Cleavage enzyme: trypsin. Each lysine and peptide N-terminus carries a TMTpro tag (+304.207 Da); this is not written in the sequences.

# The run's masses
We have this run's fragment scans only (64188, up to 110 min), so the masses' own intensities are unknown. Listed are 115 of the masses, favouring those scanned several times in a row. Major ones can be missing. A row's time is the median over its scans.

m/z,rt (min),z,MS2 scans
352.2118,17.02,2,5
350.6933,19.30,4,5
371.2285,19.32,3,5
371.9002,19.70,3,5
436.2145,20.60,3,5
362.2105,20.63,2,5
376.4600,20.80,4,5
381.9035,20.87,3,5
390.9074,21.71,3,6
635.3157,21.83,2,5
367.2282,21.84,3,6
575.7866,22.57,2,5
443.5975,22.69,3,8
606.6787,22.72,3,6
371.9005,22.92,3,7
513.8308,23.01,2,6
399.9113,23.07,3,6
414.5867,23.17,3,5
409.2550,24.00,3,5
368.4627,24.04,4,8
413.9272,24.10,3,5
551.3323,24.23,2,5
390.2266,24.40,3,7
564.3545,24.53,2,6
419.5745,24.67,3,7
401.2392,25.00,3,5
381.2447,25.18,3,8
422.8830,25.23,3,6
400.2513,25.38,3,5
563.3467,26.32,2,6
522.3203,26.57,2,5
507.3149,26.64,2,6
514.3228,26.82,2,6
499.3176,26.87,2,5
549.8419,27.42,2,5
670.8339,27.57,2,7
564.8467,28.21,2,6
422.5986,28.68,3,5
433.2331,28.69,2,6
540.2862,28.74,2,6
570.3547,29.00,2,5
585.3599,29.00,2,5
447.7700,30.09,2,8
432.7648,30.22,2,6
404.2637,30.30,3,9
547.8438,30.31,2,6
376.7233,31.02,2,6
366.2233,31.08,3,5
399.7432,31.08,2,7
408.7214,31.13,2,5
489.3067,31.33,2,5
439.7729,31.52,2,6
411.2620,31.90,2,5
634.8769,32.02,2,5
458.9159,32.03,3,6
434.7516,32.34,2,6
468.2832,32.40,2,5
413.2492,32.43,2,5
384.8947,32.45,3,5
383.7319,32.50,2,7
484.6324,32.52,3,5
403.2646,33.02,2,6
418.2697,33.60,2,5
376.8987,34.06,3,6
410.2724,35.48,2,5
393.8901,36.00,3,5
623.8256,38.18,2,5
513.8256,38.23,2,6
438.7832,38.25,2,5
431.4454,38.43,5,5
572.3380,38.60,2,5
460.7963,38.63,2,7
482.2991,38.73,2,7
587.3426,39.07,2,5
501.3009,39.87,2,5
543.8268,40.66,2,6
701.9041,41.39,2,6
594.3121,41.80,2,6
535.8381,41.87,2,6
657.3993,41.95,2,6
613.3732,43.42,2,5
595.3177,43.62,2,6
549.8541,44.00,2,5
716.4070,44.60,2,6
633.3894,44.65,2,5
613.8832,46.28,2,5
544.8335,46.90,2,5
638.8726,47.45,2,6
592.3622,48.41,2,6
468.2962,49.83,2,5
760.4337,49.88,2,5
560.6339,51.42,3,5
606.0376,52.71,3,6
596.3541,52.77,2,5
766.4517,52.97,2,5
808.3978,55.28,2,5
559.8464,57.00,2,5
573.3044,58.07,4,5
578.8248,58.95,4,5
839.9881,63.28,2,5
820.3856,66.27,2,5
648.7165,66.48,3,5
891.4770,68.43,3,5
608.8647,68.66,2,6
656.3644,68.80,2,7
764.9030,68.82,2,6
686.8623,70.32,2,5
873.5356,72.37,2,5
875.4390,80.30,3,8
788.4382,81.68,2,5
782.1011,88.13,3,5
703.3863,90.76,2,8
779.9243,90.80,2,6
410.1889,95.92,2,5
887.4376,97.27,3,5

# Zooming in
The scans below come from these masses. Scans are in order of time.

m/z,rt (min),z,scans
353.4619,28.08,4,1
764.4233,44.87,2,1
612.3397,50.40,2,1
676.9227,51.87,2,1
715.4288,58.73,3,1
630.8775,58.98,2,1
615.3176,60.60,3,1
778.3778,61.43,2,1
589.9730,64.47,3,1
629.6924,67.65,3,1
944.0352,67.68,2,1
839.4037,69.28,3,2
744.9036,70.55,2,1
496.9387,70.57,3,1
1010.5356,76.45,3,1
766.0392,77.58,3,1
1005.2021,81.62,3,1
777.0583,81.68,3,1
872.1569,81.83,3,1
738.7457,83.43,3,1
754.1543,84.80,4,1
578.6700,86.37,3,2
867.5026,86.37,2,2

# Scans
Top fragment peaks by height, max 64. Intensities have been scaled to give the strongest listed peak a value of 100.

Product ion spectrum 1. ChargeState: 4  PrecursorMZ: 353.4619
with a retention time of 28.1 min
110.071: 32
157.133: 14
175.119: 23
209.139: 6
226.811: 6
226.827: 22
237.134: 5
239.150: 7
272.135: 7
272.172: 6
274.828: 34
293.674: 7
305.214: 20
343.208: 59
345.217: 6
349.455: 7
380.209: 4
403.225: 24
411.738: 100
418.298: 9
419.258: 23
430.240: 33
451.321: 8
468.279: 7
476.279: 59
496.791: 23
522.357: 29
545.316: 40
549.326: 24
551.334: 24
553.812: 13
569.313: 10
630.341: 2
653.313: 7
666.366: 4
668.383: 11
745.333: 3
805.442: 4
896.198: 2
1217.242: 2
Interpreted peaks: 110.071 is imm. H, 175.119 is y1, 209.139 is HV-CO internal, 237.134 is HV internal, 274.828 is y7+++, 293.674 is y5++, 305.214 is intact tag, 343.208 is y6++, 403.225 is y7-NH3++, 411.738 is y7++, 419.258 is b1, 430.240 is y4, 468.279 is y8++, 476.279 is b2, 496.791 is y9++, 569.313 is y5-NH3, 668.383 is y6-NH3, 805.442 is y7-NH3
Candidate: NGLHVRPASR - firm, 99%

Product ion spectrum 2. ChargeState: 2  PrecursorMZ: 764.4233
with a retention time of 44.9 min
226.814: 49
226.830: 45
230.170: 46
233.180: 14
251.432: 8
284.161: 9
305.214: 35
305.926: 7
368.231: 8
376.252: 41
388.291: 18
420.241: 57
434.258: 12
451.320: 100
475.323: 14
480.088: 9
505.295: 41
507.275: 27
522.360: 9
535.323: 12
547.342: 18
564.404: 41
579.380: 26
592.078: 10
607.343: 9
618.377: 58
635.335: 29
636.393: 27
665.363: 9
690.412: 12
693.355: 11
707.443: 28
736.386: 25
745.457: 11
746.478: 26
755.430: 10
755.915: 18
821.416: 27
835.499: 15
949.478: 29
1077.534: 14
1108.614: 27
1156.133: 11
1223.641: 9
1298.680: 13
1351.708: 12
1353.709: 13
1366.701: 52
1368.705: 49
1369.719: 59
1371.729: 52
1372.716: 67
Interpreted peaks: 305.214 is intact tag, 420.241 is b1, 451.320 is y1, 507.275 is b2, 579.380 is y2, 665.363 is a3, 690.412 is y3-NH3, 693.355 is b3, 707.443 is y3, 755.430 is parent-H2O++, 755.915 is parent-NH3++, 821.416 is b4, 835.499 is y4, 949.478 is b5, 1077.534 is b6, 1108.614 is y6
Candidate: DSWQQQK - firm, 99%

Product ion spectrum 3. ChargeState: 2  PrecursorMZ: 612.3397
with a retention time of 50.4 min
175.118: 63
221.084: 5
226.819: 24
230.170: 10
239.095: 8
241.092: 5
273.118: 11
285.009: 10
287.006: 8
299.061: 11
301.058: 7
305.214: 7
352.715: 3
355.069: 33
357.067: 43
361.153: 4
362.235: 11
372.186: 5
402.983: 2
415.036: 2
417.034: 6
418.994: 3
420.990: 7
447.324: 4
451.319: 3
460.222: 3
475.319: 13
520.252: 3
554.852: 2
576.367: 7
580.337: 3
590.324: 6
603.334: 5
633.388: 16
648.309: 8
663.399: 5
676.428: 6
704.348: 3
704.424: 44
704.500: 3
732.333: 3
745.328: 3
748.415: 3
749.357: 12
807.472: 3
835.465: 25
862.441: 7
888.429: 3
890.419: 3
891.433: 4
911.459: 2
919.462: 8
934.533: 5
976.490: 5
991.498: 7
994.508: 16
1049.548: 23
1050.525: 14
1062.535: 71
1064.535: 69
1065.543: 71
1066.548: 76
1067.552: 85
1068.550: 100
Interpreted peaks: 175.118 is y1, 273.118 is y2-NH3, 305.214 is intact tag, 361.153 is TGAM internal, 362.235 is b1, 372.186 is y3-NH3, 447.324 is a2, 475.319 is b2, 520.252 is y4, 576.367 is b3, 603.334 is parent-H2O++, 633.388 is b4, 648.309 is y6, 676.428 is a5, 704.424 is b5, 732.333 is y7-NH3, 749.357 is y7, 807.472 is a6, 835.465 is b6, 862.441 is y8, 934.533 is b7, 1049.548 is b8
Candidate: GITGAMVDR - firm, 99%

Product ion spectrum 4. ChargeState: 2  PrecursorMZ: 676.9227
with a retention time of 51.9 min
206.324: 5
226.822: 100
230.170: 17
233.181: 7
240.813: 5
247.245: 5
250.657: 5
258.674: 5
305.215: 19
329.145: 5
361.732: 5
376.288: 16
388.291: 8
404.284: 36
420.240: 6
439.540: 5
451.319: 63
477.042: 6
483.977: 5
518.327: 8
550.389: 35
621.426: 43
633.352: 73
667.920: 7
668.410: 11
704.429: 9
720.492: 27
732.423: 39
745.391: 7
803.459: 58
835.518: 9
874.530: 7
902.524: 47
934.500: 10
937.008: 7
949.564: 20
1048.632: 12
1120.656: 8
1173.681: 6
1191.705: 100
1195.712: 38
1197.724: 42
Interpreted peaks: 305.215 is intact tag, 329.145 is NDV internal, 376.288 is a1, 404.284 is b1, 451.319 is y1, 518.327 is b2, 550.389 is y2, 621.426 is y3, 633.352 is b3, 667.920 is parent-H2O++, 668.410 is parent-NH3++, 704.429 is a4, 720.492 is y4, 732.423 is b4, 803.459 is b5, 835.518 is y5, 874.530 is a6, 902.524 is b6, 949.564 is y6
Candidate: VNDVAVK - good, 95%

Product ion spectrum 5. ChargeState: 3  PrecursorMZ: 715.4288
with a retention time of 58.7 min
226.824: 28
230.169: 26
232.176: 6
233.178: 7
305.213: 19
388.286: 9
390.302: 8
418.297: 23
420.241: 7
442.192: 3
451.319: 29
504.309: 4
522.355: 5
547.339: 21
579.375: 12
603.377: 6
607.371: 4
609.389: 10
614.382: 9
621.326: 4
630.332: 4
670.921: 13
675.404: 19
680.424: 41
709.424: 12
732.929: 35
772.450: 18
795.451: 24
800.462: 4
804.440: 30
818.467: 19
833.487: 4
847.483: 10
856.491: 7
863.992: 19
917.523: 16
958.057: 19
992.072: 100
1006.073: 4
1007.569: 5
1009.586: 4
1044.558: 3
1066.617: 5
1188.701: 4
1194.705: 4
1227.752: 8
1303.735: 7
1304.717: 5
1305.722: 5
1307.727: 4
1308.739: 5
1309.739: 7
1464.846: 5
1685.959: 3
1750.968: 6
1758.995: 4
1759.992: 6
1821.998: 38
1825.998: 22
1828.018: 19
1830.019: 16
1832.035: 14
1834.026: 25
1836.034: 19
Interpreted peaks: 305.213 is intact tag, 390.302 is a1, 418.297 is b1, 451.319 is y1, 547.339 is b2, 579.375 is y2, 614.382 is y5++, 670.921 is y6++, 675.404 is b3, 680.424 is y3, 709.424 is parent-H2O+++, 732.929 is b7++, 795.451 is y4, 804.440 is b4, 847.483 is b9++, 863.992 is y9++, 917.523 is b5, 1227.752 is y5, 1464.846 is b7
Candidate: LEQEIKDTQK - firm, 99%
Probably co-isolated: QAVTNPENTIYSAK (3+), giving 504.309 is b2, 522.355 is y2, 603.377 is b3, 609.389 is y3, 772.450 is y4, 818.467 is b5, 1044.558 is b7

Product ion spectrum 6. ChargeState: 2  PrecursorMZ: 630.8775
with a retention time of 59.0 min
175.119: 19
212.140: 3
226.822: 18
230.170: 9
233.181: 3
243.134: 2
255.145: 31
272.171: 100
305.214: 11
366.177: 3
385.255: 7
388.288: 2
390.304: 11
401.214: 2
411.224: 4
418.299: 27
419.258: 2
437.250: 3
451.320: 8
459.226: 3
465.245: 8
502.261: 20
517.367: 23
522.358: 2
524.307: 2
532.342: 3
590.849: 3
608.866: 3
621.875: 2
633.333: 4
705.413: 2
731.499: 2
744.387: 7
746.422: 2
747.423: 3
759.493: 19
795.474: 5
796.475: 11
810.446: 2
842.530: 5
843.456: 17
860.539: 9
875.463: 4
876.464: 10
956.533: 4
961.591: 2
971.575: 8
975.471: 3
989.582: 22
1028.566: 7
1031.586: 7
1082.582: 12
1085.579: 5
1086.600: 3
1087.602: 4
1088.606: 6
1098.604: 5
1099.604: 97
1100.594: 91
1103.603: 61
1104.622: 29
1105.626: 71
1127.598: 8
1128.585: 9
Interpreted peaks: 175.119 is y1, 255.145 is y2-NH3, 272.171 is y2, 305.214 is intact tag, 390.304 is a1, 401.214 is y3, 418.299 is b1, 502.261 is y4, 517.367 is b2, 621.875 is parent-H2O++, 731.499 is a4, 744.387 is y6, 759.493 is b4, 842.530 is b5-H2O, 843.456 is y7, 860.539 is b5, 961.591 is a6, 971.575 is b6-H2O, 989.582 is b6
Candidate: IVLETEPR - firm, 99%

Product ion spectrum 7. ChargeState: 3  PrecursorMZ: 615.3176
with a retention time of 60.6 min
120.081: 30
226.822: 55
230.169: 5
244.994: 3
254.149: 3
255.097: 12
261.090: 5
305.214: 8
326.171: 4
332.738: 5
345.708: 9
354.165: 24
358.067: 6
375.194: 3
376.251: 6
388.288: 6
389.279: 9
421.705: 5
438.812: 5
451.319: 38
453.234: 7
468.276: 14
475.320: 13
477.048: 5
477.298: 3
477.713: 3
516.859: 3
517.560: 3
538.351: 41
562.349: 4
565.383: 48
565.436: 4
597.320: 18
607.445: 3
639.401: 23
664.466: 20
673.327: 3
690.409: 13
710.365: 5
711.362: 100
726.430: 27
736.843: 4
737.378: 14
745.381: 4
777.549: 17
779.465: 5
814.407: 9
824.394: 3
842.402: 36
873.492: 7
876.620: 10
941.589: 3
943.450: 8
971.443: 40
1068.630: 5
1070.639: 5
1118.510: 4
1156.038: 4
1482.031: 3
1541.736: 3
Interpreted peaks: 120.081 is imm. F, 261.090 is ME internal, 305.214 is intact tag, 451.319 is y1, 468.276 is b1, 538.351 is y2, 597.320 is b2, 639.401 is y3, 711.362 is b3, 726.430 is y4, 814.407 is a4, 824.394 is b4-H2O, 842.402 is b4, 873.492 is y5, 943.450 is a5, 971.443 is b5, 1118.510 is b6
Candidate: YENMEFSTSK - firm, 99%

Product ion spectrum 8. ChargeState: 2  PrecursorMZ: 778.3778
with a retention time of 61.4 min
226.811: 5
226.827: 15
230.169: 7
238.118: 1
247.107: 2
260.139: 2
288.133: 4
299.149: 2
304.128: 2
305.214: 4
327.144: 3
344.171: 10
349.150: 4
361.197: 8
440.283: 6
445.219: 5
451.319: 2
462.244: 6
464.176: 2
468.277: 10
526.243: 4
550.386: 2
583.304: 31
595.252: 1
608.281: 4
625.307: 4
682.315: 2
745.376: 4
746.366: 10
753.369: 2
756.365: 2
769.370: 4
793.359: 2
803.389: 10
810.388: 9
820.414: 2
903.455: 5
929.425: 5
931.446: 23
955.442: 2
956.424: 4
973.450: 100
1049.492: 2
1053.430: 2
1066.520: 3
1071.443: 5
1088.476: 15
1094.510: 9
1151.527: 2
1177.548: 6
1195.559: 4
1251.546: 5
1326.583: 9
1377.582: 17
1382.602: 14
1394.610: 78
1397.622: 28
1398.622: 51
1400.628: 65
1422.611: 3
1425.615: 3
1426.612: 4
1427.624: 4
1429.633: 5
Interpreted peaks: 260.139 is TW-CO internal, 288.133 is TW internal, 305.214 is intact tag, 344.171 is y2-NH3, 349.150 is YGQ internal, 361.197 is y2, 440.283 is a1, 445.219 is y3-NH3, 462.244 is y3, 464.176 is DYGQ internal, 468.277 is b1, 583.304 is b2, 608.281 is y4-NH3, 625.307 is y4, 746.366 is b3, 753.369 is y5, 769.370 is parent-H2O++, 793.359 is y6-NH3, 803.389 is b4, 810.388 is y6, 903.455 is a5, 931.446 is b5, 955.442 is y7-H2O, 956.424 is y7-NH3, 973.450 is y7, 1066.520 is a6, 1071.443 is y8-NH3, 1088.476 is y8, 1094.510 is b6, 1177.548 is b7-H2O, 1195.559 is b7
Candidate: YDYGQYTWR - firm, 99%

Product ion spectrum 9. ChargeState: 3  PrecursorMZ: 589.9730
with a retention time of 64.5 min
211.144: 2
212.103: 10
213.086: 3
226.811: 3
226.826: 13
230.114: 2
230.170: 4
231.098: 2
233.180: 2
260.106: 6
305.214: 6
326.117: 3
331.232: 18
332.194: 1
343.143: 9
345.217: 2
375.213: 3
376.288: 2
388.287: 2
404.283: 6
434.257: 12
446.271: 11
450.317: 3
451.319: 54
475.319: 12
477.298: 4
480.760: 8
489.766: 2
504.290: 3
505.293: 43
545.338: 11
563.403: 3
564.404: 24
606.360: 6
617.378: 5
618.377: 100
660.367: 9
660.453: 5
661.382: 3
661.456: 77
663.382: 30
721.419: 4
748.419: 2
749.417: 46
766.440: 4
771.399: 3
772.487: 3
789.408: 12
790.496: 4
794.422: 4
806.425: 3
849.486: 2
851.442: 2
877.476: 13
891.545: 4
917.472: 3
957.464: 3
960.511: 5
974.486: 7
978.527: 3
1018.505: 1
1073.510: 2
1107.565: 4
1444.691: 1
Interpreted peaks: 305.214 is intact tag, 376.288 is a1, 404.283 is b1, 446.271 is y4, 475.319 is b2, 545.338 is y5, 606.360 is b3, 660.367 is y6, 663.382 is b4, 771.399 is y7-H2O, 789.408 is y7, 794.422 is b5, 851.442 is b6, 917.472 is y8, 957.464 is y9-NH3, 974.486 is y9
Candidate: VAMGMGQEDVSALR - firm, 99%
Probably co-isolated: EAIMQTEPLK (3+), giving 451.319 is y1, 505.293 is b2, 564.404 is y2, 618.377 is b3, 661.456 is y3, 749.417 is b4, 790.496 is y4, 877.476 is b5, 891.545 is y5, 978.527 is b6, 1107.565 is b7

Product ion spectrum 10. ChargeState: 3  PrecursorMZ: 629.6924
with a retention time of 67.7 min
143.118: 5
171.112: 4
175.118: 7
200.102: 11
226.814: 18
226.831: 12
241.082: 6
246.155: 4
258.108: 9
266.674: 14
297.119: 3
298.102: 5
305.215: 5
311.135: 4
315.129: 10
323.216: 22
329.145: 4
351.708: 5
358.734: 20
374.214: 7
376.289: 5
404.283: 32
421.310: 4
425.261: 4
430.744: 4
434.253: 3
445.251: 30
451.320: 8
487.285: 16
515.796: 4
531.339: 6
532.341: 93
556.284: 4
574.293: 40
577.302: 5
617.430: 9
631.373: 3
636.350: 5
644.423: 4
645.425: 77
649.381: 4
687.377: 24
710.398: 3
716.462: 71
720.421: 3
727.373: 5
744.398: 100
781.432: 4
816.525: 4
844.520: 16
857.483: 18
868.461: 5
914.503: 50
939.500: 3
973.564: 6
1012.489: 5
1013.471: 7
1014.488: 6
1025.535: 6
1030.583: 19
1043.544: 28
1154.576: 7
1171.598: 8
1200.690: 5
Interpreted peaks: 143.118 is GL-CO internal, 171.112 is GL internal, 175.118 is y1, 200.102 is AQ internal, 246.155 is y2, 258.108 is QE internal, 297.119 is QEG-H2O internal, 305.215 is intact tag, 311.135 is AQE-H2O internal, 315.129 is QEG internal, 329.145 is AQE internal, 374.214 is y3, 376.289 is a1, 404.283 is b1, 445.251 is y4, 532.341 is b2, 556.284 is y5-H2O, 574.293 is y5, 577.302 is y11-H2O++, 617.430 is a3, 645.425 is b3, 687.377 is y6, 716.462 is b4, 727.373 is y7-NH3, 744.398 is y7, 816.525 is a5, 844.520 is b5, 857.483 is y8, 914.503 is y9, 973.564 is b6, 1025.535 is y10-H2O, 1030.583 is b7, 1043.544 is y10, 1154.576 is y11-NH3, 1171.598 is y11, 1200.690 is b9
Candidate: VQLAQEGLGIEAQAR - firm, 99%
Probably co-isolated: GLSSAASAASAAVDHIR (3+), giving 425.261 is y3, 649.381 is b4, 710.398 is y6, 720.421 is b5, 781.432 is y7, 868.461 is y8, 939.500 is y9

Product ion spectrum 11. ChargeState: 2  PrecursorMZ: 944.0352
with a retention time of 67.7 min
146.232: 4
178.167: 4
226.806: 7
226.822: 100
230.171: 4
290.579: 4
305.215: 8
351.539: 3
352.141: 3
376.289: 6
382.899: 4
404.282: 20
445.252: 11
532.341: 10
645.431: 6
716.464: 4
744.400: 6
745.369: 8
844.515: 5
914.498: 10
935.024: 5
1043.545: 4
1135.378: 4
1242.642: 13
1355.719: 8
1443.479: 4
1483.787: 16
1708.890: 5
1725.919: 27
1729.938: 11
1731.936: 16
The same neutral mass as scan 10, at another charge and at about the same time. The peaks in common include scan 10's b2, b3, b4, b5, y4, y7, y9 and y10.
Interpreted peaks: 305.215 is intact tag, 376.289 is a1, 404.282 is b1, 445.252 is y4, 532.341 is b2, 645.431 is b3, 716.464 is b4, 744.400 is y7, 844.515 is b5, 914.498 is y9, 935.024 is parent-H2O++, 1043.545 is y10, 1242.642 is y12, 1355.719 is y13, 1483.787 is y14
Candidate: VQLAQEGLGIEAQAR - firm, 99%

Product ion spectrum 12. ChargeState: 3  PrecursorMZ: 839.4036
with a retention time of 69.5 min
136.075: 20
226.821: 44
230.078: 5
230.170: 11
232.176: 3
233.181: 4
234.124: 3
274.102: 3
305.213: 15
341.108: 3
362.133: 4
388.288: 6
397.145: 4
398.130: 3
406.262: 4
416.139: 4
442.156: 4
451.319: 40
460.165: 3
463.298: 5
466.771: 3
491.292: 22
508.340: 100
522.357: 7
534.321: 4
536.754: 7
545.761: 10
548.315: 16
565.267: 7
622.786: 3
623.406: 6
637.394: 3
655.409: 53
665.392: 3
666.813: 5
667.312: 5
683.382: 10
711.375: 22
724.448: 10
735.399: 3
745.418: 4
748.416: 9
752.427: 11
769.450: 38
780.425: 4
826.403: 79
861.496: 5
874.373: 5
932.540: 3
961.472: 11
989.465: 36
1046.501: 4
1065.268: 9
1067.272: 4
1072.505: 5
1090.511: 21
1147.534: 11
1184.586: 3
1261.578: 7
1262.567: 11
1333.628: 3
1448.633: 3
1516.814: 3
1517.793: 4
Interpreted peaks: 136.075 is imm. Y, 230.078 is N[Deamidated]N internal, 305.213 is intact tag, 416.139 is NADN[Deamidated] internal, 451.319 is y1, 463.298 is a1, 491.292 is b1, 508.340 is y2, 548.315 is b2, 637.394 is y3-H2O, 655.409 is y3, 683.382 is a3, 711.375 is b3, 752.427 is y4-NH3, 769.450 is y4, 826.403 is b4, 961.472 is a5, 989.465 is b5, 1072.505 is b6-H2O, 1090.511 is b6, 1147.534 is b7, 1184.586 is y8, 1261.578 is b8
Candidate: WGYDYTGNADN[Deamidated]NANFGK - fair, 65% or WGYDYTGNADNN[Deamidated]ANFGK - speculative, 25%

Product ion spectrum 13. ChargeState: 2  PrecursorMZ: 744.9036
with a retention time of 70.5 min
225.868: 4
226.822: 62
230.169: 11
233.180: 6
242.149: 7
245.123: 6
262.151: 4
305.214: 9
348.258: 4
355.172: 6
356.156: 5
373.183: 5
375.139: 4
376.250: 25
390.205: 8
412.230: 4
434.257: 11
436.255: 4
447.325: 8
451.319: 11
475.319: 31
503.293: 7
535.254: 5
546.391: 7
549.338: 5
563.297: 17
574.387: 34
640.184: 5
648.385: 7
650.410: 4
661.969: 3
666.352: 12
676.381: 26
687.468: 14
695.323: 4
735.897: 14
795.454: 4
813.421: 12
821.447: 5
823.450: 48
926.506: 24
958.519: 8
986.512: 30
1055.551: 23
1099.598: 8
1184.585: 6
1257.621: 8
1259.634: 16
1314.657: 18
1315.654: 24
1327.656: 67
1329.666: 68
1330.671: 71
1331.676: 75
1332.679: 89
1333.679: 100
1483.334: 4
Interpreted peaks: 245.123 is y2-NH3, 262.151 is y2, 305.214 is intact tag, 373.183 is y3-NH3, 390.205 is y3, 434.257 is b1, 503.293 is y4, 563.297 is b2, 648.385 is a3, 666.352 is y5, 676.381 is b3, 735.897 is parent-H2O++, 795.454 is a4, 813.421 is y6, 823.450 is b4, 926.506 is y7, 958.519 is a5, 986.512 is b5, 1055.551 is y8, 1099.598 is b6
Candidate: EELFYLQSR - good, 95%

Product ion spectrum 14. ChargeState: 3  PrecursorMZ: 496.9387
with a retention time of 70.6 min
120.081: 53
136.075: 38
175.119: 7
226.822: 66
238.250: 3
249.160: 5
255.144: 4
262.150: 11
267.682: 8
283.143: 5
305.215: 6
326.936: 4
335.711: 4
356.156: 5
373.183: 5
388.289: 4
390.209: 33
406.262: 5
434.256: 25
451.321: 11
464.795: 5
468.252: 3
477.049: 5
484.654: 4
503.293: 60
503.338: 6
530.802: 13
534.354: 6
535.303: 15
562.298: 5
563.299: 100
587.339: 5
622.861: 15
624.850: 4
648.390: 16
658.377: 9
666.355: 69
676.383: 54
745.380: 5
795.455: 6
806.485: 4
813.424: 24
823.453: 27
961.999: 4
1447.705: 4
Same neutral mass as scan 13, at another charge and at about the same time. Recurring here: that scan's b2, b3, b4, y2, y3, y4, y5 and y6.
Interpreted peaks: 120.081 is imm. F, 136.075 is imm. Y, 175.119 is y1, 262.150 is y2, 305.215 is intact tag, 373.183 is y3-NH3, 390.209 is y3, 406.262 is a1, 434.256 is b1, 503.293 is y4, 535.303 is a2, 563.299 is b2, 648.390 is a3, 658.377 is b3-H2O, 666.355 is y5, 676.383 is b3, 795.455 is a4, 813.424 is y6, 823.453 is b4
Candidate: EELFYLQSR - good, 95%

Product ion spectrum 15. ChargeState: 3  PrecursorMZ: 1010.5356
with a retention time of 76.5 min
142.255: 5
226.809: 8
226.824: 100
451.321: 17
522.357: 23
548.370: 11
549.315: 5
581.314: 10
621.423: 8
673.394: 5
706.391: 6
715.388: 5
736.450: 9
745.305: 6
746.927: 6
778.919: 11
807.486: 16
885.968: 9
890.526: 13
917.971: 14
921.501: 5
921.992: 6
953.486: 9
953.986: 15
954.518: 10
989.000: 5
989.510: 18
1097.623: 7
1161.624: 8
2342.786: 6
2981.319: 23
Interpreted peaks: 451.321 is y1, 522.357 is y2, 581.314 is b7++, 621.423 is y3, 673.394 is b3, 736.450 is y4, 778.919 is b11++, 807.486 is y5, 890.526 is y6-CH4SO, 917.971 is b13++, 953.486 is b14++, 953.986 is b14++ M+1, 954.518 is y6, 989.000 is b15++, 1097.623 is b7-CH4SO, 1161.624 is b7
Candidate: RPDLM[Oxidation]IDGPLQYDAAVM[Oxidation]ADVAK - firm, 99%

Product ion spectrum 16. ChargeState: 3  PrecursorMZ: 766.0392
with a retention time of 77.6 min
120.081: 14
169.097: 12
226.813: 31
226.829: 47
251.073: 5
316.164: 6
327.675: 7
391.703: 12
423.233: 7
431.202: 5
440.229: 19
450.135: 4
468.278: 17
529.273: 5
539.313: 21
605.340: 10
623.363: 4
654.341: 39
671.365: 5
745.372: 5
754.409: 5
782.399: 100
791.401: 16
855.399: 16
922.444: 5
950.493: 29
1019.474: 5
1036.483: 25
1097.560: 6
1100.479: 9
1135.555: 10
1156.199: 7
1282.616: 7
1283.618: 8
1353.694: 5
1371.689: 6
Interpreted peaks: 120.081 is imm. F, 169.097 is PA internal, 316.164 is PAF internal, 423.233 is y3, 468.278 is b1, 529.273 is PAFVN internal, 539.313 is b2, 605.340 is y5-CH4SO, 654.341 is b3, 754.409 is a4, 782.399 is b4, 791.401 is y7-CH4SO, 855.399 is y7, 922.444 is y8-CH4SO, 950.493 is b6, 1036.483 is y9-CH4SO, 1097.560 is b7, 1100.479 is y9, 1135.555 is y10-CH4SO, 1282.616 is y11-CH4SO, 1283.618 is y11-CH4SO M+1
Candidate: YADQPAFVNMGEVM[Oxidation]TFR - firm, 99%

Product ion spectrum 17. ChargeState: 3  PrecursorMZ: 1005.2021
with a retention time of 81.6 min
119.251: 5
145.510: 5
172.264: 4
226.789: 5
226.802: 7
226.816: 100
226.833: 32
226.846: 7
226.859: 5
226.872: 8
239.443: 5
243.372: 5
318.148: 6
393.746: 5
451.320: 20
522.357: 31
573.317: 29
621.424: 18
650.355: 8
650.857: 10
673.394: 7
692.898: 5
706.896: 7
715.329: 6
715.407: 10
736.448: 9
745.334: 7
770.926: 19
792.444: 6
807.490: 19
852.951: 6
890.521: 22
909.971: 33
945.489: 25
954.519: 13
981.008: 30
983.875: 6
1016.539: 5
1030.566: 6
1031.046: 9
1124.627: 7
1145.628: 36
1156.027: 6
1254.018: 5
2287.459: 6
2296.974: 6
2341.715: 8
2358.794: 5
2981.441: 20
Against scan 15, this peptide measures about 16.00 Da lighter. Recurring here: scan 15's b3, y1, y2, y3, y4, y5 and y6. Moved by the same mass, divided by the ion's charge: scan 15's b7 to 1145.628, b7++ to 573.317, b11++ to 770.926, b13++ to 909.971, b14++ to 945.489.
Interpreted peaks: 318.148 is AVM[Oxidation] internal, 393.746 is b4++, 451.320 is y1, 522.357 is y2, 573.317 is b7++, 621.424 is y3, 650.355 is b9++, 650.857 is b9++ M+1, 673.394 is b3, 706.896 is b10++, 736.448 is y4, 770.926 is b11++, 807.490 is y5, 890.521 is y6-CH4SO, 909.971 is b13++, 945.489 is b14++, 954.519 is y6, 981.008 is b15++, 983.875 is parent-CH4SO+++, 1124.627 is y8, 1145.628 is b7
Candidate: RPDLMIDGPLQYDAAVM[Oxidation]ADVAK - firm, 99%

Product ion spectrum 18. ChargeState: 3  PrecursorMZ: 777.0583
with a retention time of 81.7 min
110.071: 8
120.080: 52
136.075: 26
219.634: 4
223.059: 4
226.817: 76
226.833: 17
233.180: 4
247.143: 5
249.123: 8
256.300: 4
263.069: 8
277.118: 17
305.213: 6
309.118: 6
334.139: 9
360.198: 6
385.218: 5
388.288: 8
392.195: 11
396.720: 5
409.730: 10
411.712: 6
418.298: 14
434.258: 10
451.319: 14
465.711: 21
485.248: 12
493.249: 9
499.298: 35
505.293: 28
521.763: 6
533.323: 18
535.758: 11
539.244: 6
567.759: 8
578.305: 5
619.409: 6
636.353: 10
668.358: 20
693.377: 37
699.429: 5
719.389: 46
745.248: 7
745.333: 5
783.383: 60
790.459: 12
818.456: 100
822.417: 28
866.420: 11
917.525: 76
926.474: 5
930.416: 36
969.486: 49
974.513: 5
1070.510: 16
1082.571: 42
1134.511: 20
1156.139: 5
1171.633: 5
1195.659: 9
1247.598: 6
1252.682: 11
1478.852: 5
Interpreted peaks: 110.071 is imm. H, 120.080 is imm. F, 136.075 is imm. Y, 249.123 is FE-CO internal, 263.069 is DM[Oxidation] internal, 277.118 is FE internal, 305.213 is intact tag, 334.139 is FEG internal, 385.218 is y3-NH3, 411.712 is y7++, 434.258 is b1, 485.248 is y8++, 499.298 is y4, 505.293 is b2, 636.353 is y5, 668.358 is b3, 693.377 is y6, 783.383 is b4, 822.417 is y7, 866.420 is b5-CH4SO, 930.416 is b5, 969.486 is y8, 1070.510 is b7-CH4SO, 1082.571 is y9, 1134.511 is b7, 1195.659 is y10, 1247.598 is b8, 1252.682 is y11
Candidate: EAYDM[Oxidation]FGIIFEGHPNLR - firm, 99%

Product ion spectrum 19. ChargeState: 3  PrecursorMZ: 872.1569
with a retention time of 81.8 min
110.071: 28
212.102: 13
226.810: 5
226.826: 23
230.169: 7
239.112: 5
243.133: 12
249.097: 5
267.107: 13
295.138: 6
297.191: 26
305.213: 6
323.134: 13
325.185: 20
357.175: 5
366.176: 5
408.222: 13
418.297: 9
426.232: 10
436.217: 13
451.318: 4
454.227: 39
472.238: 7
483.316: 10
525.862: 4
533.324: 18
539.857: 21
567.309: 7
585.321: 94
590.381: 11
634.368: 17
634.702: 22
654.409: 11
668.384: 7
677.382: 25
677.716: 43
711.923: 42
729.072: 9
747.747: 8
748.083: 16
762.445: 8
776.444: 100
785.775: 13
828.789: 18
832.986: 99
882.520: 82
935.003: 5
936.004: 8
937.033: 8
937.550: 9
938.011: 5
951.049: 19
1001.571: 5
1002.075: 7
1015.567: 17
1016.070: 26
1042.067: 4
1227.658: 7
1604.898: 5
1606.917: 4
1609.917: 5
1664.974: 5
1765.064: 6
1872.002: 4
Interpreted peaks: 110.071 is imm. H, 212.102 is PGG internal, 239.112 is HE-CO internal, 243.133 is y2-H2O, 249.097 is HE-H2O internal, 267.107 is HE internal, 305.213 is intact tag, 325.185 is PGGL internal, 357.175 is GGLE internal, 366.176 is VHE internal, 418.297 is b1, 454.227 is PGGLE internal, 483.316 is b3++, 533.324 is b2, 539.857 is b4++, 567.309 is y6-H2O, 585.321 is y6, 590.381 is b5++, 654.409 is b6++, 711.923 is b7++, 776.444 is b8++, 832.986 is b9++, 882.520 is b10++, 951.049 is b11++, 1015.567 is b12++, 1016.070 is b12++ M+1, 1664.974 is b9
Candidate: IDKITQDELVHEPGGLEL - firm, 99%

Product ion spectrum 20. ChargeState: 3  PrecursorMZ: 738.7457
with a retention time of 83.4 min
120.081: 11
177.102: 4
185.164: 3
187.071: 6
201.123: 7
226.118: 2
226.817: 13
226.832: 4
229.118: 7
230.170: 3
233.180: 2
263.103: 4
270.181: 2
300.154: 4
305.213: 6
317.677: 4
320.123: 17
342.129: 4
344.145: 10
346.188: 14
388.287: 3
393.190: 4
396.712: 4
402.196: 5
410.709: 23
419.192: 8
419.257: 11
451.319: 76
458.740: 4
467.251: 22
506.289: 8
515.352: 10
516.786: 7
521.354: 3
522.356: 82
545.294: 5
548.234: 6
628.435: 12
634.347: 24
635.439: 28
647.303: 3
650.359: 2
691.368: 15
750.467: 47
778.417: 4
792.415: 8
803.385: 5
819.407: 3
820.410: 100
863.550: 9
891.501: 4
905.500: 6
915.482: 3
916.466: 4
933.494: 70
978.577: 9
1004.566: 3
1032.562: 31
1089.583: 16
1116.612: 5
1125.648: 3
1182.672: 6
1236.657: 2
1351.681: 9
Interpreted peaks: 120.081 is imm. F, 187.071 is GE internal, 201.123 is DI-CO internal, 229.118 is DI internal, 263.103 is FD internal, 270.181 is LVG internal, 300.154 is GEL internal, 305.213 is intact tag, 320.123 is GFD internal, 344.145 is DID internal, 419.192 is VGFD internal, 419.257 is b1, 451.319 is y1, 506.289 is b2, 522.356 is y2, 634.347 is b3, 635.439 is y3, 691.368 is b4, 750.467 is y4, 792.415 is a5, 803.385 is b5-NH3, 820.410 is b5, 863.550 is y5, 905.500 is a6, 915.482 is b6-H2O, 916.466 is b6-NH3, 933.494 is b6, 978.577 is y6, 1004.566 is a7, 1032.562 is b7, 1089.583 is b8, 1125.648 is y7, 1182.672 is y8, 1236.657 is b9, 1351.681 is b10
Candidate: NSQGELVGFDIDLAK - firm, 99%

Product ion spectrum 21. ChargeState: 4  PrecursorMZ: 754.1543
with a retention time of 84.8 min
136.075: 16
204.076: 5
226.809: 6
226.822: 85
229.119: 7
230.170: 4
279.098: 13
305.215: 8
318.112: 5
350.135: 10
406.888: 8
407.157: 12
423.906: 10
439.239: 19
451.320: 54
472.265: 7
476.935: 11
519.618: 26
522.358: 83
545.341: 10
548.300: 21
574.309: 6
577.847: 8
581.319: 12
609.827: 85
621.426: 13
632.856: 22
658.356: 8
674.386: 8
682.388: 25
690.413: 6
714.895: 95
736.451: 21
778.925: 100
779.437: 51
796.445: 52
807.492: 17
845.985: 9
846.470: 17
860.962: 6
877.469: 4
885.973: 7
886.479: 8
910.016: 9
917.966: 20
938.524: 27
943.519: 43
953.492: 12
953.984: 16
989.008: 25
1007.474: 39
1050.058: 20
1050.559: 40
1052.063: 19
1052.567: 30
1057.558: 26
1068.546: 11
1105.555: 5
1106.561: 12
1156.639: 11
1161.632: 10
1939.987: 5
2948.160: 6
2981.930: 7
The same neutral mass as scan 17, at another charge, but 3 min later. A modification may sit on another residue here, which would move the fragments between the two sites. The peaks in common include that scan's y1, y2, y3, y4 and y5.
Interpreted peaks: 136.075 is imm. Y, 229.119 is DL internal, 279.098 is YD internal, 305.215 is intact tag, 318.112 is MAD internal, 350.135 is YDA internal, 407.157 is QYD internal, 451.320 is y1, 522.358 is y2, 581.319 is b7++, 609.827 is b8++, 621.426 is y3, 658.356 is b9++, 714.895 is b10++, 736.451 is y4, 778.925 is b11++, 807.492 is y5, 917.966 is b13++, 938.524 is y6, 953.492 is b14++, 989.008 is b15++, 1105.555 is y18-H2O++, 1161.632 is b7
Candidate: RPDLM[Oxidation]IDGPLQYDAAVMADVAK - firm, 99%

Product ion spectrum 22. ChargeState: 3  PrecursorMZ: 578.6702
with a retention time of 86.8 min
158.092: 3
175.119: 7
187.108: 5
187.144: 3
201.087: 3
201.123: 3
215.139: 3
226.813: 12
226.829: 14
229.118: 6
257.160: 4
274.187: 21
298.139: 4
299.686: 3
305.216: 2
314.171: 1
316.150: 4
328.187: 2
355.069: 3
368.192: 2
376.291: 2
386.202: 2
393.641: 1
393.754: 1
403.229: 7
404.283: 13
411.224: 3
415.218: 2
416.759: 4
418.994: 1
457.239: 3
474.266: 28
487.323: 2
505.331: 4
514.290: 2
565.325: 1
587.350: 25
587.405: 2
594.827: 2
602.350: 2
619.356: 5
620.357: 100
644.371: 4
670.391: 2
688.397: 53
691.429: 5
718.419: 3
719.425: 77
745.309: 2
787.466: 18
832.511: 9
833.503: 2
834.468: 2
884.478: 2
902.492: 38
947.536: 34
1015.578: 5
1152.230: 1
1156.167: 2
Interpreted peaks: 158.092 is y1-NH3, 175.119 is y1, 187.144 is TI-CO internal, 201.087 is AE internal, 201.123 is VT internal, 215.139 is TI internal, 229.118 is ID internal, 257.160 is y2-NH3, 274.187 is y2, 298.139 is TDV-H2O internal, 305.216 is intact tag, 314.171 is IAE internal, 316.150 is TDV internal, 328.187 is DVI internal, 376.291 is a1, 386.202 is y3-NH3, 403.229 is y3, 404.283 is b1, 415.218 is TIAE internal, 457.239 is y4-NH3, 474.266 is y4, 487.323 is b2-H2O, 505.331 is b2, 587.350 is y5, 602.350 is b3-H2O, 620.357 is b3, 670.391 is y6-H2O, 688.397 is y6, 691.429 is a4, 719.425 is b4, 787.466 is y7, 832.511 is b5, 884.478 is y8-H2O, 902.492 is y8, 947.536 is b6, 1015.578 is y9
Candidate: VTDVIDVTIAEVR - firm, 99%

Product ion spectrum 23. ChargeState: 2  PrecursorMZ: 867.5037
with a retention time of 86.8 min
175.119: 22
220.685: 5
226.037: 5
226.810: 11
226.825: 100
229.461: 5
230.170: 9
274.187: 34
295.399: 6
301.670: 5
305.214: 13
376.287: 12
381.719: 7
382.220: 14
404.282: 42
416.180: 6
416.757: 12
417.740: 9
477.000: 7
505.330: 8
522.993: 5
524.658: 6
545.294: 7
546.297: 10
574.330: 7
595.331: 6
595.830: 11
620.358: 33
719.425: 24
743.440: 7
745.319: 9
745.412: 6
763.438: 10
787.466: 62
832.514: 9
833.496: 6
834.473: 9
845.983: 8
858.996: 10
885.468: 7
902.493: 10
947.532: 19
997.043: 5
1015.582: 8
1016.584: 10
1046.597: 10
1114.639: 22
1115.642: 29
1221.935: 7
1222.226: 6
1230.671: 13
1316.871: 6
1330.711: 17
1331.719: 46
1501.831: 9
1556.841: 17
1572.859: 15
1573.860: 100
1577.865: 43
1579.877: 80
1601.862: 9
The same neutral mass as scan 22, at another charge and at about the same time. The peaks in common include scan 22's b4, b5, b6, y1, y2, y7, y8 and y9.
Interpreted peaks: 175.119 is y1, 274.187 is y2, 305.214 is intact tag, 376.287 is a1, 404.282 is b1, 505.330 is b2, 620.358 is b3, 719.425 is b4, 787.466 is y7, 832.514 is b5, 858.996 is parent-NH3++, 885.468 is y8-NH3, 902.493 is y8, 947.532 is b6, 1015.582 is y9, 1046.597 is b7, 1114.639 is y10, 1115.642 is y10 M+1, 1330.711 is y12
Candidate: VTDVIDVTIAEVR - firm, 99%

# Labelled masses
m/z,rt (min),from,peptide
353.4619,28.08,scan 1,NGLHVRPASR
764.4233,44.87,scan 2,DSWQQQK
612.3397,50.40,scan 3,GITGAMVDR
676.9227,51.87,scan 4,VNDVAVK
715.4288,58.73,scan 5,LEQEIKDTQK
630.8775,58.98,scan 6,IVLETEPR
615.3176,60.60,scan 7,YENMEFSTSK
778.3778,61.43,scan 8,YDYGQYTWR
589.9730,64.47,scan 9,VAMGMGQEDVSALR
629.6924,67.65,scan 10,VQLAQEGLGIEAQAR
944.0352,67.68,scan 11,VQLAQEGLGIEAQAR
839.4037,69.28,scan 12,WGYDYTGNADN[Deamidated]NANFGK (site uncertain)
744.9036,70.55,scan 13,EELFYLQSR
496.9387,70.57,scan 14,EELFYLQSR
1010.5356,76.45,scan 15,RPDLM[Oxidation]IDGPLQYDAAVM[Oxidation]ADVAK
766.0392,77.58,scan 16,YADQPAFVNMGEVM[Oxidation]TFR
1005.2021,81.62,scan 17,RPDLMIDGPLQYDAAVM[Oxidation]ADVAK
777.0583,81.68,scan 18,EAYDM[Oxidation]FGIIFEGHPNLR
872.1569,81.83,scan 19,IDKITQDELVHEPGGLEL
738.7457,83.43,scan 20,NSQGELVGFDIDLAK
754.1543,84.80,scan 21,RPDLM[Oxidation]IDGPLQYDAAVMADVAK
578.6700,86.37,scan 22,VTDVIDVTIAEVR
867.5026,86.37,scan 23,VTDVIDVTIAEVR